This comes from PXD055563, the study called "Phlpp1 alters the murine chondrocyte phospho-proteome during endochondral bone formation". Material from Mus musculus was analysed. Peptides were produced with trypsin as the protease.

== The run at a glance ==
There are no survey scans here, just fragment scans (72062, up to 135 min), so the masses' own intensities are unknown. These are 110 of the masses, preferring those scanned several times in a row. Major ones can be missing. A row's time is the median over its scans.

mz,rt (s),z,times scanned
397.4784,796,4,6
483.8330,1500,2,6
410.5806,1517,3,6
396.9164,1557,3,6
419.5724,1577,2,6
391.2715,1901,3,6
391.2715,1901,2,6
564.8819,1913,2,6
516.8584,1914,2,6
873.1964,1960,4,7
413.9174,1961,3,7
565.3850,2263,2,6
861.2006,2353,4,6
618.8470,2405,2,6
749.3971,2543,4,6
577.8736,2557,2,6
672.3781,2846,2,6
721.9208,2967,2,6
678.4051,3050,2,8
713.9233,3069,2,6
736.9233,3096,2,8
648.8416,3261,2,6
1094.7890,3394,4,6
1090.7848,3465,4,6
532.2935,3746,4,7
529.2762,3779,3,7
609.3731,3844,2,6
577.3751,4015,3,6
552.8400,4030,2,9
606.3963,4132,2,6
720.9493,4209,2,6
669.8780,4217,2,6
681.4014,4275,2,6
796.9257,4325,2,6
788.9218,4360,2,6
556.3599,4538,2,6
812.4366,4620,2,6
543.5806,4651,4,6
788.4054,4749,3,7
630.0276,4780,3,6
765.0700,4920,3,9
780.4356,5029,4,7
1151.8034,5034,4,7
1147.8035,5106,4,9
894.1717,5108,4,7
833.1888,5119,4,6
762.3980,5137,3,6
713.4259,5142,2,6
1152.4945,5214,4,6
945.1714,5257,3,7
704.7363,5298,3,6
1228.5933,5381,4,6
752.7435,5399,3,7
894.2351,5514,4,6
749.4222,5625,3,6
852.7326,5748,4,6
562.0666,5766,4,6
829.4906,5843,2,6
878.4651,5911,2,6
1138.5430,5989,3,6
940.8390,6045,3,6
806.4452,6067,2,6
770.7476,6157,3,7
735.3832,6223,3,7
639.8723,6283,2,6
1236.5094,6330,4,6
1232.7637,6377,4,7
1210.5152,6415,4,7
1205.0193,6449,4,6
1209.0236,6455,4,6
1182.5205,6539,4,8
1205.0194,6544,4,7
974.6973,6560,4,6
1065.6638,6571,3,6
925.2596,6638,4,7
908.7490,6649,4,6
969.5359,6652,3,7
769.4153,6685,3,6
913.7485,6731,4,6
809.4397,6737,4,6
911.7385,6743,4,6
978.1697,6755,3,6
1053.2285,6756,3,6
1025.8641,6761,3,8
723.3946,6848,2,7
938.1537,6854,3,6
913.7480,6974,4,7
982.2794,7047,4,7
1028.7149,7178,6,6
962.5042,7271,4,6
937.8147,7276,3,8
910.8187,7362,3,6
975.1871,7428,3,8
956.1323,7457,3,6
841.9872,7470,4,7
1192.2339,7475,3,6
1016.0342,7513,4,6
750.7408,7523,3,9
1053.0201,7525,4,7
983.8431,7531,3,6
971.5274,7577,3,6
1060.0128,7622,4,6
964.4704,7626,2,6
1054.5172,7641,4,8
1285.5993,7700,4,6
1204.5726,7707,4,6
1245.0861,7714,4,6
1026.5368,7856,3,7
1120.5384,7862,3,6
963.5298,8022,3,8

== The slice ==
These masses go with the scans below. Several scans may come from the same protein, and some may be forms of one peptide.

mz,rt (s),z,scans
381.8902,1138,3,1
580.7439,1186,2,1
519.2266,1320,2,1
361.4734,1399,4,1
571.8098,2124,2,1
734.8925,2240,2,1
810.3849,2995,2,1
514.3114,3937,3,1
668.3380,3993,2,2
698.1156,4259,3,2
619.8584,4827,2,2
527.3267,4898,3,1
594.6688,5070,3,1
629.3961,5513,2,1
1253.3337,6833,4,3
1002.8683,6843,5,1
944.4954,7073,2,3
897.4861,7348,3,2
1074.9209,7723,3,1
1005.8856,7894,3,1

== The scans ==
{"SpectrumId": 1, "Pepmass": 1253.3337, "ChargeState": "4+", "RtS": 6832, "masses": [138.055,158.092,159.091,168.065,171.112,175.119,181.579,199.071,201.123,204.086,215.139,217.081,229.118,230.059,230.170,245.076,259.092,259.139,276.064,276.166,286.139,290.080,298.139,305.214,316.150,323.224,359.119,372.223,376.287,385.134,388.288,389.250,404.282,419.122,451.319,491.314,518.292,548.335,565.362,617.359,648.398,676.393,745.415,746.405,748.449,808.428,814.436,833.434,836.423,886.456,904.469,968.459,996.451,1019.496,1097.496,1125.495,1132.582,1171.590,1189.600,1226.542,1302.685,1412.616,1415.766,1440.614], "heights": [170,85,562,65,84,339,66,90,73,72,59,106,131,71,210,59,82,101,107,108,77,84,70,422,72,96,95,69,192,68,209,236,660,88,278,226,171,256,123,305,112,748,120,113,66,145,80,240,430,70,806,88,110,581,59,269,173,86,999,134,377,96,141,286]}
Explained peaks: 175.119: y1; 276.166: y2; 389.250: y3; 518.292: y4; 617.359: y5; 746.405: y6; 833.434: y7; 904.469: y8; 1019.496: y9; 1132.582: y10; 1189.600: y11; 1302.685: y12; 1415.766: y13; 404.282: b1; 491.314: b2; 548.335: b3; 676.393: b4; 836.423: b5; 996.451: b6; 1125.495: b7; 1440.614: b9; 158.092: y1-NH3; 259.139: y2-NH3; 372.223: y3-NH3; 886.456: y8-H2O; 1171.590: y11-H2O; 376.287: a1; 648.398: a4; 808.428: a5; 968.459: a6; 1097.496: a7; 1412.616: a9; 171.112: LG internal; 199.071: SE-H2O internal; 201.123: SI internal; 215.139: LT internal; 217.081: SE internal; 229.118: LD internal; 245.076: DE internal; 259.092: EE internal; 276.064: C[+57.0215]D internal; 286.139: GLD internal; 290.080: C[+57.0215]E internal; 298.139: DSI-H2O internal; 316.150: DSI internal; 359.119: DDQ internal; 419.122: C[+57.0215]EE internal; 748.449: DSIK[+304.2071] internal; 159.091: imm(W); 305.214: cleaved tag
Candidate: [+304.2071]-VSGQC[+57.0215]C[+57.0215]EEWVC[+57.0215]DEDSIK[+304.2071]DSLDDQDDLLGLDASEVELTR picked at isotope +1
Confidence in the match: 98%
Source protein: CCN family member 1 (Ccn1, P18406)

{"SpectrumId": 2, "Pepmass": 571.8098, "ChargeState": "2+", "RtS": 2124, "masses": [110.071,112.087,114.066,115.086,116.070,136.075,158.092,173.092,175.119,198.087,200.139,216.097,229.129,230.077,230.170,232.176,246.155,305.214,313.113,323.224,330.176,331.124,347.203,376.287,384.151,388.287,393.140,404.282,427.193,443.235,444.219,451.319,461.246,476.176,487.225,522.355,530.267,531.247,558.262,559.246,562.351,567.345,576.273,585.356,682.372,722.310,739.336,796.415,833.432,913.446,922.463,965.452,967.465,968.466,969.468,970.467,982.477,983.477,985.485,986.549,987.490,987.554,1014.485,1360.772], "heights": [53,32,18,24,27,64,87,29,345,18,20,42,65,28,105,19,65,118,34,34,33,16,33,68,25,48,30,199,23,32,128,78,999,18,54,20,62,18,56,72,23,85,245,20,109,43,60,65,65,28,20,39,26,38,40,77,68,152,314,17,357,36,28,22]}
Explained peaks: 175.119: y1; 246.155: y2; 347.203: y3; 461.246: y4; 576.273: y5; 739.336: y6; 404.282: b1; 567.345: b2; 682.372: b3; 796.415: b4; 158.092: y1-NH3; 229.129: y2-NH3; 330.176: y3-NH3; 443.235: y4-H2O; 444.219: y4-NH3; 558.262: y5-H2O; 559.246: y5-NH3; 722.310: y6-NH3; 376.287: a1; 173.092: TA internal; 198.087: NT-H2O internal; 216.097: NT internal; 230.077: N[+0.9840]N internal; 313.113: N[+0.9840]NT-H2O internal; 331.124: N[+0.9840]NT internal; 393.140: YN[+0.9840]N internal; 112.087: imm(R-NH3); 136.075: imm(Y); 305.214: cleaved tag
Candidate: [+304.2071]-VYN[+0.9840]NTAR
Confidence in the match: 99%
Source protein: Ribonucleoside-diphosphate reductase large subunit (Rrm1, P07742)

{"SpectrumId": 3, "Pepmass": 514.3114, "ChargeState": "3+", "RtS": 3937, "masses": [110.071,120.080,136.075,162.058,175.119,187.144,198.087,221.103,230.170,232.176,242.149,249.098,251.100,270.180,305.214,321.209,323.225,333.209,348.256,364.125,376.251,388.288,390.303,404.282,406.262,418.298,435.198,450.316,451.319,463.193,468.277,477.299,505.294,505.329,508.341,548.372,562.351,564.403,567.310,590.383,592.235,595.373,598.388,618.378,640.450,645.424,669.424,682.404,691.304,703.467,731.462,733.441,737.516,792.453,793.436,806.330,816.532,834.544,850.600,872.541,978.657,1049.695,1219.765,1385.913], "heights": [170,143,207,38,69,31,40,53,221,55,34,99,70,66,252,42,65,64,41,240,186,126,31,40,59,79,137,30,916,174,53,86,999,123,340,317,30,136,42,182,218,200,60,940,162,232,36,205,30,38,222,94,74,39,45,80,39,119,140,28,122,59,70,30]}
Explained peaks: 451.319: y1; 508.341: y2; 595.373: y3; 682.404: y4; 376.251: b1; 505.294: b2; 618.378: b3; 731.462: b4; 792.453: y5-H2O; 793.436: y5-NH3; 348.256: a1; 477.299: a2; 590.383: a3; 703.467: a4; 242.149: LQ internal; 305.214: cleaved tag
Candidate: [+304.2071]-AEILQSSGK[+304.2071]
Confidence in the match: 99%
Source protein: Peptidyl-glycine alpha-amidating monooxygenase (Pam, P97467)

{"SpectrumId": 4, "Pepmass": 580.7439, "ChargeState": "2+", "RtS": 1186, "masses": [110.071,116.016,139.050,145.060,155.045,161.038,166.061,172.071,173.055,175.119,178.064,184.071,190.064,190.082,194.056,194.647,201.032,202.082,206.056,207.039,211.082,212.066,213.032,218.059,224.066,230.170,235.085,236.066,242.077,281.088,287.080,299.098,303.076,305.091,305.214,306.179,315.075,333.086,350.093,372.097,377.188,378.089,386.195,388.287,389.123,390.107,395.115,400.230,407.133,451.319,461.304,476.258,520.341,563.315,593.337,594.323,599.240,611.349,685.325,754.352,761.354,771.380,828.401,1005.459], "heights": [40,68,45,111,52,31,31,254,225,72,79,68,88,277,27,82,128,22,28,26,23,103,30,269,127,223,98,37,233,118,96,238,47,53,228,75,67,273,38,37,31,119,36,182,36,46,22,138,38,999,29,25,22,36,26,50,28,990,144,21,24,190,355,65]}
Explained peaks: 451.319: y1; 611.349: y2; 771.380: y3; 828.401: y4; 173.055: b2; 333.086: b3; 390.107: b4; 593.337: y2-H2O; 594.323: y2-NH3; 754.352: y3-NH3; 155.045: b2-H2O; 315.075: b3-H2O; 372.097: b4-H2O; 145.060: a2; 305.091: a3; 190.064: GC[+57.0215]-CO internal; 218.059: GC[+57.0215] internal; 378.089: C[+57.0215]GC[+57.0215] internal; 305.214: cleaved tag
Candidate: DGC[+57.0215]GC[+57.0215]C[+57.0215]K[+304.2071]
Confidence in the match: 98%
Source protein: CCN family member 1 (Ccn1, P18406) (or a close relative)

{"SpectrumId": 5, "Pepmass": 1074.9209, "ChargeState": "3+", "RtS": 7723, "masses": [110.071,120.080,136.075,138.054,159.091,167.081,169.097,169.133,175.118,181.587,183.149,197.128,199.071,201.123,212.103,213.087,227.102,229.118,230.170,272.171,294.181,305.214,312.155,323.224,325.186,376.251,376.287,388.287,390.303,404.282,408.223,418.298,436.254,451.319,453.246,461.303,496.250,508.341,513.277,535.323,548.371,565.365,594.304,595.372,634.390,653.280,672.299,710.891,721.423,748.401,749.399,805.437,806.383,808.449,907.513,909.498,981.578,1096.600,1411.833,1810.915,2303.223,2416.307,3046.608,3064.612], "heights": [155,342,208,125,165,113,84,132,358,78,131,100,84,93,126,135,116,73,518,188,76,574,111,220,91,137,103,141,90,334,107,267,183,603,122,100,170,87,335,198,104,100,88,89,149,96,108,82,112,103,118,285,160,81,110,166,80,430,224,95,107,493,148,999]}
Explained peaks: 451.319: y1; 808.449: y4; 907.513: y5; 710.891: y10²⁺; 436.254: b1; 535.323: b2; 634.390: b3; 721.423: b4; 981.578: b6; 1096.600: b7; 294.181: PPV internal; 408.223: PPVN internal; 513.277: VNWL internal; 594.304: PPVNW internal; 120.080: imm(F); 136.075: imm(Y); 159.091: imm(W); 305.214: cleaved tag
Candidate: [+304.2071]-MVVSIFDPPVNWLPPGYVVNQDK[+304.2071]
Confidence in the match: 90%
Source protein: Endoribonuclease Dicer (Dicer1, Q8R418)

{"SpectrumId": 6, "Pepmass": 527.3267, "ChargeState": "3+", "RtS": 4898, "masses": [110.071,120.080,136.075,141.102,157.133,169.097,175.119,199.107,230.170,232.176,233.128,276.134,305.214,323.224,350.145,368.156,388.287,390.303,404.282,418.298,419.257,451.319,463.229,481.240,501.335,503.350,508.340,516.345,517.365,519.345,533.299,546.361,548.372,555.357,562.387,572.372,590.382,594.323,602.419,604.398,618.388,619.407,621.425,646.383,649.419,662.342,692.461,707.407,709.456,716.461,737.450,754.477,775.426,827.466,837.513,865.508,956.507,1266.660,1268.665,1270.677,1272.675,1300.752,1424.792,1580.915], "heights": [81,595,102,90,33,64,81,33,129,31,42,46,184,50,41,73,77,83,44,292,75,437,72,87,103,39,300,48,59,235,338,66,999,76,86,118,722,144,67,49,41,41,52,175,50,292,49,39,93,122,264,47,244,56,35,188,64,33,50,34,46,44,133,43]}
Explained peaks: 451.319: y1; 508.340: y2; 621.425: y3; 692.461: y4; 419.257: b1; 533.299: b2; 662.342: b3; 775.426: b4; 604.398: y3-NH3; 305.214: cleaved tag
Candidate: [+304.2071]-NNELIAIGK[+304.2071]
Confidence in the match: 99%
Source protein: CCN family member 1 (Ccn1, P18406)

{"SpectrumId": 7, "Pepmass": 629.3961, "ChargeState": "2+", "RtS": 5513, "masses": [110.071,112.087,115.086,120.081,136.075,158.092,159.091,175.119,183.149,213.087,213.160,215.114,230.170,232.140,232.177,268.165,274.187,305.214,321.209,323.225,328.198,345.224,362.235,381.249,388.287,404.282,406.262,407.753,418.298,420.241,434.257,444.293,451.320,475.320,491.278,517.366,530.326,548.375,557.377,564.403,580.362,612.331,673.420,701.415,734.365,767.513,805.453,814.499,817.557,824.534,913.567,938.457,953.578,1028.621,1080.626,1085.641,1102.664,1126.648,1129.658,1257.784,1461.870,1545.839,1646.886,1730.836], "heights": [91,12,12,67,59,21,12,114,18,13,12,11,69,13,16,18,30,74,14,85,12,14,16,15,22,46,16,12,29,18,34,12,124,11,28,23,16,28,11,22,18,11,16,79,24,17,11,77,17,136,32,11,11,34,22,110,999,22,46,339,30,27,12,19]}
Explained peaks: 175.119: y1; 232.140: y2; 345.224: y3; 444.293: y4; 557.377: y5; 767.513: y7; 824.534: y8; 434.257: b1; 491.278: b2; 701.415: b4; 814.499: b5; 913.567: b6; 158.092: y1-NH3; 215.114: y2-NH3; 328.198: y3-NH3; 406.262: a1; 673.420: a4; 1257.784: precursor; 112.087: imm(R-NH3); 305.214: cleaved tag
Candidate: [+304.2071]-EGPLLVLGR
Confidence in the match: 99%
Source protein: Peptidyl-glycine alpha-amidating monooxygenase (Pam, P97467)

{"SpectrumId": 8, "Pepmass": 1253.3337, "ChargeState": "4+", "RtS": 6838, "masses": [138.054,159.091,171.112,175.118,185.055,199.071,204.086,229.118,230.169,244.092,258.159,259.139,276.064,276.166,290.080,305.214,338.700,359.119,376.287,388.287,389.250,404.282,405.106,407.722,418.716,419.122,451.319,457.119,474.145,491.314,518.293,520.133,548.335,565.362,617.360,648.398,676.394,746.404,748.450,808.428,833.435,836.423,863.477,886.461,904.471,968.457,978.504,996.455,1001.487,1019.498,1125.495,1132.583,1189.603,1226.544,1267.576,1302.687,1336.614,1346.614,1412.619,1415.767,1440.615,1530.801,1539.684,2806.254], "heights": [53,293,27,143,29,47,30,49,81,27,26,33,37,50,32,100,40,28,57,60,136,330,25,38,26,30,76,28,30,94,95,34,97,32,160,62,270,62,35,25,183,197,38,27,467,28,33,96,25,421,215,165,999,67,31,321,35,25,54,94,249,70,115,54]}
Explained peaks: 175.118: y1; 276.166: y2; 389.250: y3; 518.293: y4; 617.360: y5; 746.404: y6; 833.435: y7; 904.471: y8; 1019.498: y9; 1132.583: y10; 1189.603: y11; 1302.687: y12; 1415.767: y13; 1530.801: y14; 404.282: b1; 491.314: b2; 548.335: b3; 676.394: b4; 836.423: b5; 996.455: b6; 1125.495: b7; 1440.615: b9; 1539.684: b10; 2806.254: b18; 258.159: y2-H2O; 259.139: y2-NH3; 886.461: y8-H2O; 1001.487: y9-H2O; 376.287: a1; 648.398: a4; 808.428: a5; 968.457: a6; 1412.619: a9; 171.112: LG internal; 229.118: LD internal; 244.092: DQ internal; 276.064: C[+57.0215]D internal; 290.080: C[+57.0215]E internal; 359.119: DDQ internal; 405.106: C[+57.0215]DE internal; 419.122: C[+57.0215]EE internal; 474.145: DDQD internal; 520.133: C[+57.0215]DED internal; 748.450: DSIK[+304.2071] internal; 159.091: imm(W); 305.214: cleaved tag
Candidate: [+304.2071]-VSGQC[+57.0215]C[+57.0215]EEWVC[+57.0215]DEDSIK[+304.2071]DSLDDQDDLLGLDASEVELTR picked at isotope +1
Confidence in the match: 98%
Source protein: CCN family member 1 (Ccn1, P18406)

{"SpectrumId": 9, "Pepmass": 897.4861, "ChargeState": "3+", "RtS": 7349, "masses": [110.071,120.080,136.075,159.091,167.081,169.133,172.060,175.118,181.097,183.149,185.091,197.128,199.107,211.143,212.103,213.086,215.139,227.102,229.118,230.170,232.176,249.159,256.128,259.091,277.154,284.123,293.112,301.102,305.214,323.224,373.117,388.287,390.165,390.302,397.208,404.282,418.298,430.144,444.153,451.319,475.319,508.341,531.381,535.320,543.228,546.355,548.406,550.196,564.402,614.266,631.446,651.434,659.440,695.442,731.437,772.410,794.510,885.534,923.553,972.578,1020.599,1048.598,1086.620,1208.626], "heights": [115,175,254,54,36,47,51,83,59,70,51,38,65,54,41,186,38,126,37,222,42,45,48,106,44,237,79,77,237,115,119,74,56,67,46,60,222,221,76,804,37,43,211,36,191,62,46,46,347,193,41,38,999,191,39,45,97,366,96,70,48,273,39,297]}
Explained peaks: 451.319: y1; 564.402: y2; 695.442: y3; 794.510: y4; 923.553: y5; 1086.620: y6; 418.298: b1; 531.381: b2; 659.440: b3; 885.534: b5; 1048.598: b6; 1208.626: b7; 390.302: a1; 631.446: a3; 1020.599: a6; 185.091: PD-CO internal; 199.107: PE-CO internal; 213.086: PD internal; 227.102: PE internal; 229.118: EV internal; 249.159: LY-CO internal; 277.154: LY internal; 284.123: PDA internal; 293.112: EY internal; 373.117: C[+57.0215]PD internal; 390.165: PEY internal; 397.208: PDAL internal; 444.153: C[+57.0215]PDA internal; 550.196: PEYC[+57.0215] internal; 136.075: imm(Y); 305.214: cleaved tag
Candidate: [+304.2071]-LLQPEYC[+57.0215]PDALYEVMLK[+304.2071]
Confidence in the match: 99%
Source protein: Hepatocyte growth factor receptor (Met, P16056)

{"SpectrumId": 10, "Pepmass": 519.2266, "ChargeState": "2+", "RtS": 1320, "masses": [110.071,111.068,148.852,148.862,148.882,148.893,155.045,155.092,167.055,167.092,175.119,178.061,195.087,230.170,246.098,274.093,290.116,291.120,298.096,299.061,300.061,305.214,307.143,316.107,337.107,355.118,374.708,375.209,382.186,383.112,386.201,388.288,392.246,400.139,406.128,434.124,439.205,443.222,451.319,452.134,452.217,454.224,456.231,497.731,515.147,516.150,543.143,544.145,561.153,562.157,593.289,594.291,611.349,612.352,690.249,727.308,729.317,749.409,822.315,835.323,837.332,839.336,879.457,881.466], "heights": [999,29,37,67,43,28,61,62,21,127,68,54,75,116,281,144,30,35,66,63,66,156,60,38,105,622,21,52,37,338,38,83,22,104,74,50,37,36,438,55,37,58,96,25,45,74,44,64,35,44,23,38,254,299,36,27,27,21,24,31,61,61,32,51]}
Explained peaks: nothing assigned
Candidate: no confident match

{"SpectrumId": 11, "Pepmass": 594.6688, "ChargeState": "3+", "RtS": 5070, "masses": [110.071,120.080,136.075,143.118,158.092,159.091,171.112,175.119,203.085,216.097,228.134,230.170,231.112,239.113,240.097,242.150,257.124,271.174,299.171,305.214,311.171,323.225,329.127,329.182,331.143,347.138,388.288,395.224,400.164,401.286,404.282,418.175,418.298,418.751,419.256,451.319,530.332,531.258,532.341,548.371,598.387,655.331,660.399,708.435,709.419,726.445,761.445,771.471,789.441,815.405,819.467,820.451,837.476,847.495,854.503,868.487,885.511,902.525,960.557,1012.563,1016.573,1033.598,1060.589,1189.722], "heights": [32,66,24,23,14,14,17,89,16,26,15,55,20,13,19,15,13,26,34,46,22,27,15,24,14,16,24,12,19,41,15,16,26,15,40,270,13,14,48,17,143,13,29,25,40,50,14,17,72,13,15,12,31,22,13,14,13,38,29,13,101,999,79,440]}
Explained peaks: 451.319: y1; 598.387: y2; 726.445: y3; 854.503: y4; 329.182: b3; 531.258: b5; 815.405: b8; 708.435: y3-H2O; 709.419: y3-NH3; 837.476: y4-NH3; 311.171: b3-H2O; 120.080: imm(F); 305.214: cleaved tag
Candidate: LSQMAVQGLQQFK[+304.2071]
Confidence in the match: 99%
Source protein: Translocation protein SEC63 homolog (Sec63, Q8VHE0)

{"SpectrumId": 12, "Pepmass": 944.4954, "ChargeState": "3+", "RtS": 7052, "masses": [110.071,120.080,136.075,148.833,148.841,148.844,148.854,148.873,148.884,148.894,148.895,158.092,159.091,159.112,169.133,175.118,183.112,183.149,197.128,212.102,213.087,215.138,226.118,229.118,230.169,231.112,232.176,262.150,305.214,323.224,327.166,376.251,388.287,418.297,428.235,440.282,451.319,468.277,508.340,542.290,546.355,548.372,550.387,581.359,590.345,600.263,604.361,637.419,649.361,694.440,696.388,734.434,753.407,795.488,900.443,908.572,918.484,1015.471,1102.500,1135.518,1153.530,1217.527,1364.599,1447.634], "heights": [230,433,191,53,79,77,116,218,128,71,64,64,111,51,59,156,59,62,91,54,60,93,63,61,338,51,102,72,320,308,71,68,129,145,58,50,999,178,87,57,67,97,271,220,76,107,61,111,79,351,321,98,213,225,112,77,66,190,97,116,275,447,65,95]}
Explained peaks: 451.319: y1; 550.387: y2; 637.419: y3; 694.440: y4; 795.488: y5; 908.572: y6; 468.277: b1; 581.359: b2; 696.388: b3; 753.407: b4; 900.443: b5; 1015.471: b6; 1102.500: b7; 1217.527: b8; 1364.599: b9; 1153.530: b8-CH4SO; 1447.634: b10-H2O; 440.282: a1; 197.128: LT-H2O internal; 215.138: LT internal; 229.118: LD internal; 120.080: imm(F); 136.075: imm(Y); 305.214: cleaved tag
Candidate: [+304.2071]-YLDGM[+15.9949]DSDFTSVTGLLTGSVK[+304.2071] picked at isotope +1
Confidence in the match: 99%
Source protein: BET1-like protein (Bet1l, O35153)

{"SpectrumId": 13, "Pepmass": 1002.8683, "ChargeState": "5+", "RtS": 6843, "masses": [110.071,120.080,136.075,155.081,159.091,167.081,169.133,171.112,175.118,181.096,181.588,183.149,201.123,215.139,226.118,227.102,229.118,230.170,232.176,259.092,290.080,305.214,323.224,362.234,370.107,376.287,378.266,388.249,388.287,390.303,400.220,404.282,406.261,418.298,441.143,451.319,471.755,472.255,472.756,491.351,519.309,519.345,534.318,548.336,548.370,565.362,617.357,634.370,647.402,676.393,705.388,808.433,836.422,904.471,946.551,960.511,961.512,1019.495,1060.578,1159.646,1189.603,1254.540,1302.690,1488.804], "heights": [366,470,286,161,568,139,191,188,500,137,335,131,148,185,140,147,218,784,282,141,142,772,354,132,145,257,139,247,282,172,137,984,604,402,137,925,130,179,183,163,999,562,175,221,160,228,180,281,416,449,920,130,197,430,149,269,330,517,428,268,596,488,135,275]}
Explained peaks: 175.118: y1; 617.357: y5; 904.471: y8; 1019.495: y9; 1189.603: y11; 1302.690: y12; 404.282: b1; 548.336: b3; 676.393: b4; 836.422: b5; 1254.540: b8; 376.287: a1; 808.433: a5; 159.091: imm(W); 305.214: cleaved tag
Candidate: [+304.2071]-VSGQC[+57.0215]C[+57.0215]EEWVC[+57.0215]DEDSIK[+304.2071]DSLDDQDDLLGLDASEVELTR picked at isotope +1
Confidence in the match: 90%
Source protein: CCN family member 1 (Ccn1, P18406)

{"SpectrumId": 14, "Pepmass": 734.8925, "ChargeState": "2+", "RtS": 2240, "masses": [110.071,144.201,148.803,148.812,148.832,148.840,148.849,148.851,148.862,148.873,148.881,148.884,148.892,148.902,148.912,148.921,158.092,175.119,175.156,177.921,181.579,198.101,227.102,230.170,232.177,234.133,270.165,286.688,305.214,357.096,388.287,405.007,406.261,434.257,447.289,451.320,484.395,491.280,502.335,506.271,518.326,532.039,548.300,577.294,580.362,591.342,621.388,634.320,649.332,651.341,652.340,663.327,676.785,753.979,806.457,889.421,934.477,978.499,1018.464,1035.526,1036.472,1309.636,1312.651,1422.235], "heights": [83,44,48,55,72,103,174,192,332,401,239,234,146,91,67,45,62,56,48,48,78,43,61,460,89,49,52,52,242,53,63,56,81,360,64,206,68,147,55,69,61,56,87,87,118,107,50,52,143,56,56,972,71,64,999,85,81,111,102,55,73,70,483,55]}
Explained peaks: 451.320: y1; 580.362: y2; 806.457: y4; 978.499: y6; 1035.526: y7; 434.257: b1; 491.280: b2; 548.300: b3; 663.327: b4; 889.421: b6; 1018.464: b7; 406.261: a1; 305.214: cleaved tag
Candidate: [+304.2071]-EGGDPEEK[+304.2071]
Confidence in the match: 99%
Source protein: Multiple myeloma tumor-associated protein 2 homolog (Mmtag2, Q99LX5)

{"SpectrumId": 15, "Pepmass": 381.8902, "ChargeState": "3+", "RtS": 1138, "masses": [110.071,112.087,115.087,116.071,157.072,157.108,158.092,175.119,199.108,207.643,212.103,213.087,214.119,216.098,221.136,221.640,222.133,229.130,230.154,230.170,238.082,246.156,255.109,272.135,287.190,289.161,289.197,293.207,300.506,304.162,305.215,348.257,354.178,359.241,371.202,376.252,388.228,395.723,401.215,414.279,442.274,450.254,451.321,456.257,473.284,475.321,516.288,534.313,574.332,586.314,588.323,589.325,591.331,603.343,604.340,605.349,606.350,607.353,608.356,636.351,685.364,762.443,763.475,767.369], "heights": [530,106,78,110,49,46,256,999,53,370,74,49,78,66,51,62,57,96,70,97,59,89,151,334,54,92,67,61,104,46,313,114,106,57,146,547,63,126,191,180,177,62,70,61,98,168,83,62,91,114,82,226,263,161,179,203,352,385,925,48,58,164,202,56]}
Explained peaks: 175.119: y1; 246.156: y2; 359.241: y3; 473.284: y4; 574.332: y5; 442.274: b1; 221.640: b1²⁺; 157.108: y1-H2O; 158.092: y1-NH3; 229.130: y2-NH3; 456.257: y4-NH3; 685.364: y6-NH3; 414.279: a1; 110.071: imm(H); 112.087: imm(R-NH3); 305.215: cleaved tag
Candidate: [+304.2071]-HQTNLAR
Confidence in the match: 99%
Source protein: Splicing factor 3A subunit 2 (Sf3a2, Q62203)

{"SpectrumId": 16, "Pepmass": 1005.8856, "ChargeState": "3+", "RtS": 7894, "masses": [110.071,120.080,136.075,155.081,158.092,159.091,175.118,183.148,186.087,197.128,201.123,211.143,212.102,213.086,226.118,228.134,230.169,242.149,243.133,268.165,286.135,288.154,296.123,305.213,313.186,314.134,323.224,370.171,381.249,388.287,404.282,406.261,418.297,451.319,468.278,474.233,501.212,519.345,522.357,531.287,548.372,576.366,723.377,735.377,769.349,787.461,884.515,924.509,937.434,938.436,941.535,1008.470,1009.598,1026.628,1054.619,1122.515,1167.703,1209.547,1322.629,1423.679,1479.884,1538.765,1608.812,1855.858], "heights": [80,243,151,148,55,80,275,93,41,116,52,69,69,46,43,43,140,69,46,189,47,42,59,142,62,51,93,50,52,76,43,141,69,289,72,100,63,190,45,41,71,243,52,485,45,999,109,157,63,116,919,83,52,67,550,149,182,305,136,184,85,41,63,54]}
Explained peaks: 175.118: y1; 531.287: y4; 735.377: y6; 937.434: y8; 1008.470: y9; 1122.515: y10; 1209.547: y11; 1322.629: y12; 1423.679: y13; 406.261: b1; 519.345: b2; 576.366: b3; 787.461: b5; 884.515: b6; 941.535: b7; 1054.619: b8; 1167.703: b9; 1479.884: b12; 158.092: y1-NH3; 924.509: b7-NH3; 548.372: a3; 1026.628: a8; 155.081: GP internal; 186.087: NA internal; 201.123: LS internal; 212.102: PN internal; 228.134: NL internal; 242.149: LQ internal; 243.133: LE internal; 268.165: LGP internal; 313.186: LQA internal; 381.249: PGLI internal; 120.080: imm(F); 305.213: cleaved tag
Candidate: [+304.2071]-TLGPNPGLILQALTLSNASDGFNLER
Confidence in the match: 99%
Source protein: Endoribonuclease Dicer (Dicer1, Q8R418)

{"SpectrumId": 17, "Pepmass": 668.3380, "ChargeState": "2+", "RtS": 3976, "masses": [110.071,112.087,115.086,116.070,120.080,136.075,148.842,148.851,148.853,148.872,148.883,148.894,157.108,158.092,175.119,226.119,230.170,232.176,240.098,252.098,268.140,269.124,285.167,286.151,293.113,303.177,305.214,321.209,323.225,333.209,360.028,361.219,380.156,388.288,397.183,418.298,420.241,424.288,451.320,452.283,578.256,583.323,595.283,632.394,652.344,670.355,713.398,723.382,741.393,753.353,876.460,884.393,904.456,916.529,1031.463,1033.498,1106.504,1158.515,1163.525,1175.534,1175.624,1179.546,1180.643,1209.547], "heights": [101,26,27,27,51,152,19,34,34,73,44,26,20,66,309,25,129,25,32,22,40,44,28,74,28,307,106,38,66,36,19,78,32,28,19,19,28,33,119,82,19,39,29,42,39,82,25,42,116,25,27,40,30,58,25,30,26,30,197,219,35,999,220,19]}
Explained peaks: 175.119: y1; 303.177: y2; 595.283: y4; 753.353: y6; 884.393: y7; 452.283: b1; 583.323: b2; 670.355: b3; 741.393: b4; 904.456: b5; 1033.498: b6; 157.108: y1-H2O; 158.092: y1-NH3; 285.167: y2-H2O; 286.151: y2-NH3; 578.256: y4-NH3; 652.344: b3-H2O; 723.382: b4-H2O; 424.288: a1; 713.398: a4; 876.460: a5; 112.087: imm(R-NH3); 120.080: imm(F); 136.075: imm(Y); 305.214: cleaved tag
Candidate: [+304.2071]-FMSAYEQR
Confidence in the match: 99%
Source protein: Splicing factor 3A subunit 2 (Sf3a2, Q62203)

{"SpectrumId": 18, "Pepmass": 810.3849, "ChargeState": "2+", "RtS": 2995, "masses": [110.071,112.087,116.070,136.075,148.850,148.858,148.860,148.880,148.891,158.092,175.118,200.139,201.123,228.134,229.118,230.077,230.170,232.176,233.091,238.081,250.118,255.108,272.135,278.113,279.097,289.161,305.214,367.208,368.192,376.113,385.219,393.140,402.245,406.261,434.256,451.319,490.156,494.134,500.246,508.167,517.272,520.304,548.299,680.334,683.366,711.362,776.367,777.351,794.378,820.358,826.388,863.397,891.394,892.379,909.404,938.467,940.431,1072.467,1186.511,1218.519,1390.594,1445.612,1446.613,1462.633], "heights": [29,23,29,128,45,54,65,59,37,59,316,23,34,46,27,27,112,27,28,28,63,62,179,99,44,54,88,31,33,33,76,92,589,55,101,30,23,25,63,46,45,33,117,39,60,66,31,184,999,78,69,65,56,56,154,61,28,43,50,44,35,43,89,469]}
Explained peaks: 175.118: y1; 289.161: y2; 402.245: y3; 517.272: y4; 680.334: y5; 794.378: y6; 909.404: y7; 1072.467: y8; 1186.511: y9; 434.256: b1; 548.299: b2; 711.362: b3; 826.388: b4; 940.431: b5; 1218.519: b7; 158.092: y1-NH3; 272.135: y2-NH3; 385.219: y3-NH3; 500.246: y4-NH3; 776.367: y6-H2O; 777.351: y6-NH3; 891.394: y7-H2O; 892.379: y7-NH3; 406.261: a1; 520.304: a2; 683.366: a3; 200.139: LN-CO internal; 201.123: DL-CO internal; 228.134: LN internal; 229.118: DL internal; 230.077: N[+0.9840]N internal; 250.118: NY-CO internal; 278.113: NY internal; 279.097: YN[+0.9840] internal; 393.140: NYN[+0.9840] internal; 508.167: N[+0.9840]NYD internal; 112.087: imm(R-NH3); 136.075: imm(Y); 305.214: cleaved tag
Candidate: [+304.2071]-ENYN[+0.9840]NYDLNR
Confidence in the match: 99%
Source protein: Carboxypeptidase M (Cpm, Q80V42)

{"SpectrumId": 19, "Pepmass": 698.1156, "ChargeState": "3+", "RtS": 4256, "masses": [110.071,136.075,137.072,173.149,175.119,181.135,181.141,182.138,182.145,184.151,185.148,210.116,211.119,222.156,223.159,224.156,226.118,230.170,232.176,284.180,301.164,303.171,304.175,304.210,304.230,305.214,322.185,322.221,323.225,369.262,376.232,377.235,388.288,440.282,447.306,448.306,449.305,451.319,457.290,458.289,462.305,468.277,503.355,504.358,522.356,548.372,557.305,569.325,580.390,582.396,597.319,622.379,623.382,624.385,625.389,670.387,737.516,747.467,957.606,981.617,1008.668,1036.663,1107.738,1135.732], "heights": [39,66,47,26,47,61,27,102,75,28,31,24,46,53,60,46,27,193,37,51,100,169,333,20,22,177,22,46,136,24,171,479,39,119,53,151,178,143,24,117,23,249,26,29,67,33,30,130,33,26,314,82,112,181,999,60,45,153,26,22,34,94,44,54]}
Explained peaks: 451.319: y1; 522.356: y2; 747.467: y4; 957.606: y6; 737.516: b1; 369.262: b1²⁺; 1036.663: b4; 1135.732: b5; 1008.668: a4; 1107.738: a5; 305.214: cleaved tag
Candidate: [+304.2071]-K[+304.2071]PTTVPLPQAK[+304.2071]
Confidence in the match: 90%
Source protein: Translocation protein SEC63 homolog (Sec63, Q8VHE0)

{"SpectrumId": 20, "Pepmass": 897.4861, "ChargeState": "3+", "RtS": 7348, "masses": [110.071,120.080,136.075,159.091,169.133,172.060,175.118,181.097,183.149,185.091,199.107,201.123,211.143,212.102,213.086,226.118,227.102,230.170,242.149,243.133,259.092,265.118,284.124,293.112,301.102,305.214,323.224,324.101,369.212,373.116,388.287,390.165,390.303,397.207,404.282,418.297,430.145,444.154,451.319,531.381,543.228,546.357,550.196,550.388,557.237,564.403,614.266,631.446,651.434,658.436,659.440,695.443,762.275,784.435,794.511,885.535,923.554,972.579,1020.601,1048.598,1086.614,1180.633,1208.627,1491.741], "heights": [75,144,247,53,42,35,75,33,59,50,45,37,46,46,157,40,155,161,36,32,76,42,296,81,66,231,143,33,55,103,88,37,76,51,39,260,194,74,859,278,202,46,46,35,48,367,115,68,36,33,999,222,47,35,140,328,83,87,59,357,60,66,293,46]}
Same precursor as scan 9 and at about the same time. Shared peaks include scan 9's b6, b7, y1, y2, y3, y4, y5 and y6.
Explained peaks: 451.319: y1; 564.403: y2; 695.443: y3; 794.511: y4; 923.554: y5; 1086.614: y6; 418.297: b1; 531.381: b2; 659.440: b3; 885.535: b5; 1048.598: b6; 1208.627: b7; 1491.741: b10; 390.303: a1; 631.446: a3; 1020.601: a6; 1180.633: a7; 185.091: PD-CO internal; 199.107: PE-CO internal; 213.086: PD internal; 226.118: QP internal; 227.102: PE internal; 242.149: LQ internal; 265.118: EY-CO internal; 284.124: PDA internal; 293.112: EY internal; 324.101: YC[+57.0215] internal; 373.116: C[+57.0215]PD internal; 390.165: PEY internal; 397.207: PDAL internal; 444.154: C[+57.0215]PDA internal; 550.196: PEYC[+57.0215] internal; 762.275: PEYC[+57.0215]PD internal; 136.075: imm(Y); 305.214: cleaved tag
Candidate: [+304.2071]-LLQPEYC[+57.0215]PDALYEVMLK[+304.2071]
Confidence in the match: 99%
Source protein: Hepatocyte growth factor receptor (Met, P16056)

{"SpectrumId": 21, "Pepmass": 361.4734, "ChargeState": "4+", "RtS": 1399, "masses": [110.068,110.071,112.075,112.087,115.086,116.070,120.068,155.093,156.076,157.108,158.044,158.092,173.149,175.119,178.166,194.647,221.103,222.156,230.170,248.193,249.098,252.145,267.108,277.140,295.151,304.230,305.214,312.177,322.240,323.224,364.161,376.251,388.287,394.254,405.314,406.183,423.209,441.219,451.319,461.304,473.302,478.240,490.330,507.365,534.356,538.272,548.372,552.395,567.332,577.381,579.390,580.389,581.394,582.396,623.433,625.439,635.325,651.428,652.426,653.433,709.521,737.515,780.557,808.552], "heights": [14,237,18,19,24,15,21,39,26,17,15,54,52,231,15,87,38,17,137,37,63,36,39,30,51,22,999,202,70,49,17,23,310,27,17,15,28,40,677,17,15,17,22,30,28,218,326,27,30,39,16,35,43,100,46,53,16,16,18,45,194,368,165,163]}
Explained peaks: 175.119: y1; 312.177: y2; 441.219: y3; 538.272: y4; 635.325: y5; 737.515: b1; 808.552: b2; 157.108: y1-H2O; 158.092: y1-NH3; 295.151: y2-NH3; 423.209: y3-H2O; 709.521: a1; 780.557: a2; 364.161: PEH internal; 110.071: imm(H); 112.087: imm(R-NH3); 305.214: cleaved tag
Candidate: [+304.2071]-K[+304.2071]APPEHR
Confidence in the match: 99%
Source protein: Tight junction-associated protein 1 (Tjap1, Q9DCD5)

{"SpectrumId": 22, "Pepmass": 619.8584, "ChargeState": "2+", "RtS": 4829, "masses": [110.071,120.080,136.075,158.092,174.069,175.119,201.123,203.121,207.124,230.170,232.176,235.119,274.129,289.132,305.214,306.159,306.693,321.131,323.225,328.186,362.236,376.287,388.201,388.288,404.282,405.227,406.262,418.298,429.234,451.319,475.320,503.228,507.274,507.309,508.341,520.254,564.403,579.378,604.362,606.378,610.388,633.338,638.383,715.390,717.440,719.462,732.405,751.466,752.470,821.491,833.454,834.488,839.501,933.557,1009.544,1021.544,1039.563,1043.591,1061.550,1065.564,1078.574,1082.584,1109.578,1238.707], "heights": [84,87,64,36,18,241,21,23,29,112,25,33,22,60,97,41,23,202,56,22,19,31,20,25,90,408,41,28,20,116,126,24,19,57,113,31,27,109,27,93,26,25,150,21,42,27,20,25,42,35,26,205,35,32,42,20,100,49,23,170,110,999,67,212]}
Explained peaks: 175.119: y1; 306.159: y2; 405.227: y3; 520.254: y4; 633.338: y5; 732.405: y6; 833.454: y7; 406.262: b1; 507.309: b2; 606.378: b3; 719.462: b4; 834.488: b5; 933.557: b6; 158.092: y1-NH3; 289.132: y2-NH3; 388.201: y3-NH3; 503.228: y4-NH3; 1238.707: precursor; 328.186: VLD internal; 429.234: TVLD internal; 305.214: cleaved tag
Candidate: [+304.2071]-TTVLDVMR
Confidence in the match: 99%
Source protein: Tubulin gamma-1 chain (Tubg1, P83887) (or a close relative)

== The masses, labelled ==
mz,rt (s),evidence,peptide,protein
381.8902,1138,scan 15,[+304.2071]-HQTNLAR,Sf3a2
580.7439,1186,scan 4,DGC[+57.0215]GC[+57.0215]C[+57.0215]K[+304.2071],Ccn1 (or a close relative)
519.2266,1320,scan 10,no label,-
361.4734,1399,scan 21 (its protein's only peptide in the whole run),[+304.2071]-K[+304.2071]APPEHR,Tjap1 (rests on one peptide)
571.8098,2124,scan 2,[+304.2071]-VYN[+0.9840]NTAR,Rrm1
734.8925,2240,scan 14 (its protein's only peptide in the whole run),[+304.2071]-EGGDPEEK[+304.2071],Mmtag2 (rests on one peptide)
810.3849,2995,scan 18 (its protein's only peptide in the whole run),[+304.2071]-ENYN[+0.9840]NYDLNR,Cpm (rests on one peptide)
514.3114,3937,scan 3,[+304.2071]-AEILQSSGK[+304.2071],Pam
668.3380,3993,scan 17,[+304.2071]-FMSAYEQR,Sf3a2
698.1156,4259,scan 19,[+304.2071]-K[+304.2071]PTTVPLPQAK[+304.2071],Sec63
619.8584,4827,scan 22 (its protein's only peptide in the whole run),[+304.2071]-TTVLDVMR,Tubg1 (or a close relative) (rests on one peptide)
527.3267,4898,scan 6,[+304.2071]-NNELIAIGK[+304.2071],Ccn1
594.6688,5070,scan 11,LSQMAVQGLQQFK[+304.2071],Sec63
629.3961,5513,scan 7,[+304.2071]-EGPLLVLGR,Pam
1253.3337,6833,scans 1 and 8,[+304.2071]-VSGQC[+57.0215]C[+57.0215]EEWVC[+57.0215]DEDSIK[+304.2071]DSLDDQDDLLGLDASEVELTR picked at isotope +1,Ccn1
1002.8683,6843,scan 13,[+304.2071]-VSGQC[+57.0215]C[+57.0215]EEWVC[+57.0215]DEDSIK[+304.2071]DSLDDQDDLLGLDASEVELTR picked at isotope +1,Ccn1
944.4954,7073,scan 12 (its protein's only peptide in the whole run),[+304.2071]-YLDGM[+15.9949]DSDFTSVTGLLTGSVK[+304.2071] picked at isotope +1,Bet1l (rests on one peptide)
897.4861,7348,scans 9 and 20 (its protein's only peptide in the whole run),[+304.2071]-LLQPEYC[+57.0215]PDALYEVMLK[+304.2071],Met (rests on one peptide)
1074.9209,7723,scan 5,[+304.2071]-MVVSIFDPPVNWLPPGYVVNQDK[+304.2071],Dicer1
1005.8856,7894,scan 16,[+304.2071]-TLGPNPGLILQALTLSNASDGFNLER,Dicer1

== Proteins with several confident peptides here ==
- Scans 1, 4, 6, 8 and 13: 3 peptides of CCN family member 1 (Ccn1, P18406). These scans cover residues 48-54 and 153-199 of its 379 residues. 1 of the peptides could also come from a close relative.
- Scans 3 and 7: 2 peptides of Peptidyl-glycine alpha-amidating monooxygenase (Pam, P97467). These scans cover residues 570-578 and 614-622 of its 979 residues.
- Scans 5 and 16: 2 peptides of Endoribonuclease Dicer (Dicer1, Q8R418). These scans cover residues 1289-1314 and 1369-1391 of its 1916 residues.
- Scans 11 and 19: 2 peptides of Translocation protein SEC63 homolog (Sec63, Q8VHE0). These scans cover residues 369-381 and 535-545 of its 760 residues.
- Scans 15 and 17: 2 peptides of Splicing factor 3A subunit 2 (Sf3a2, Q62203). These scans cover residues 78-84 and 151-158 of its 475 residues.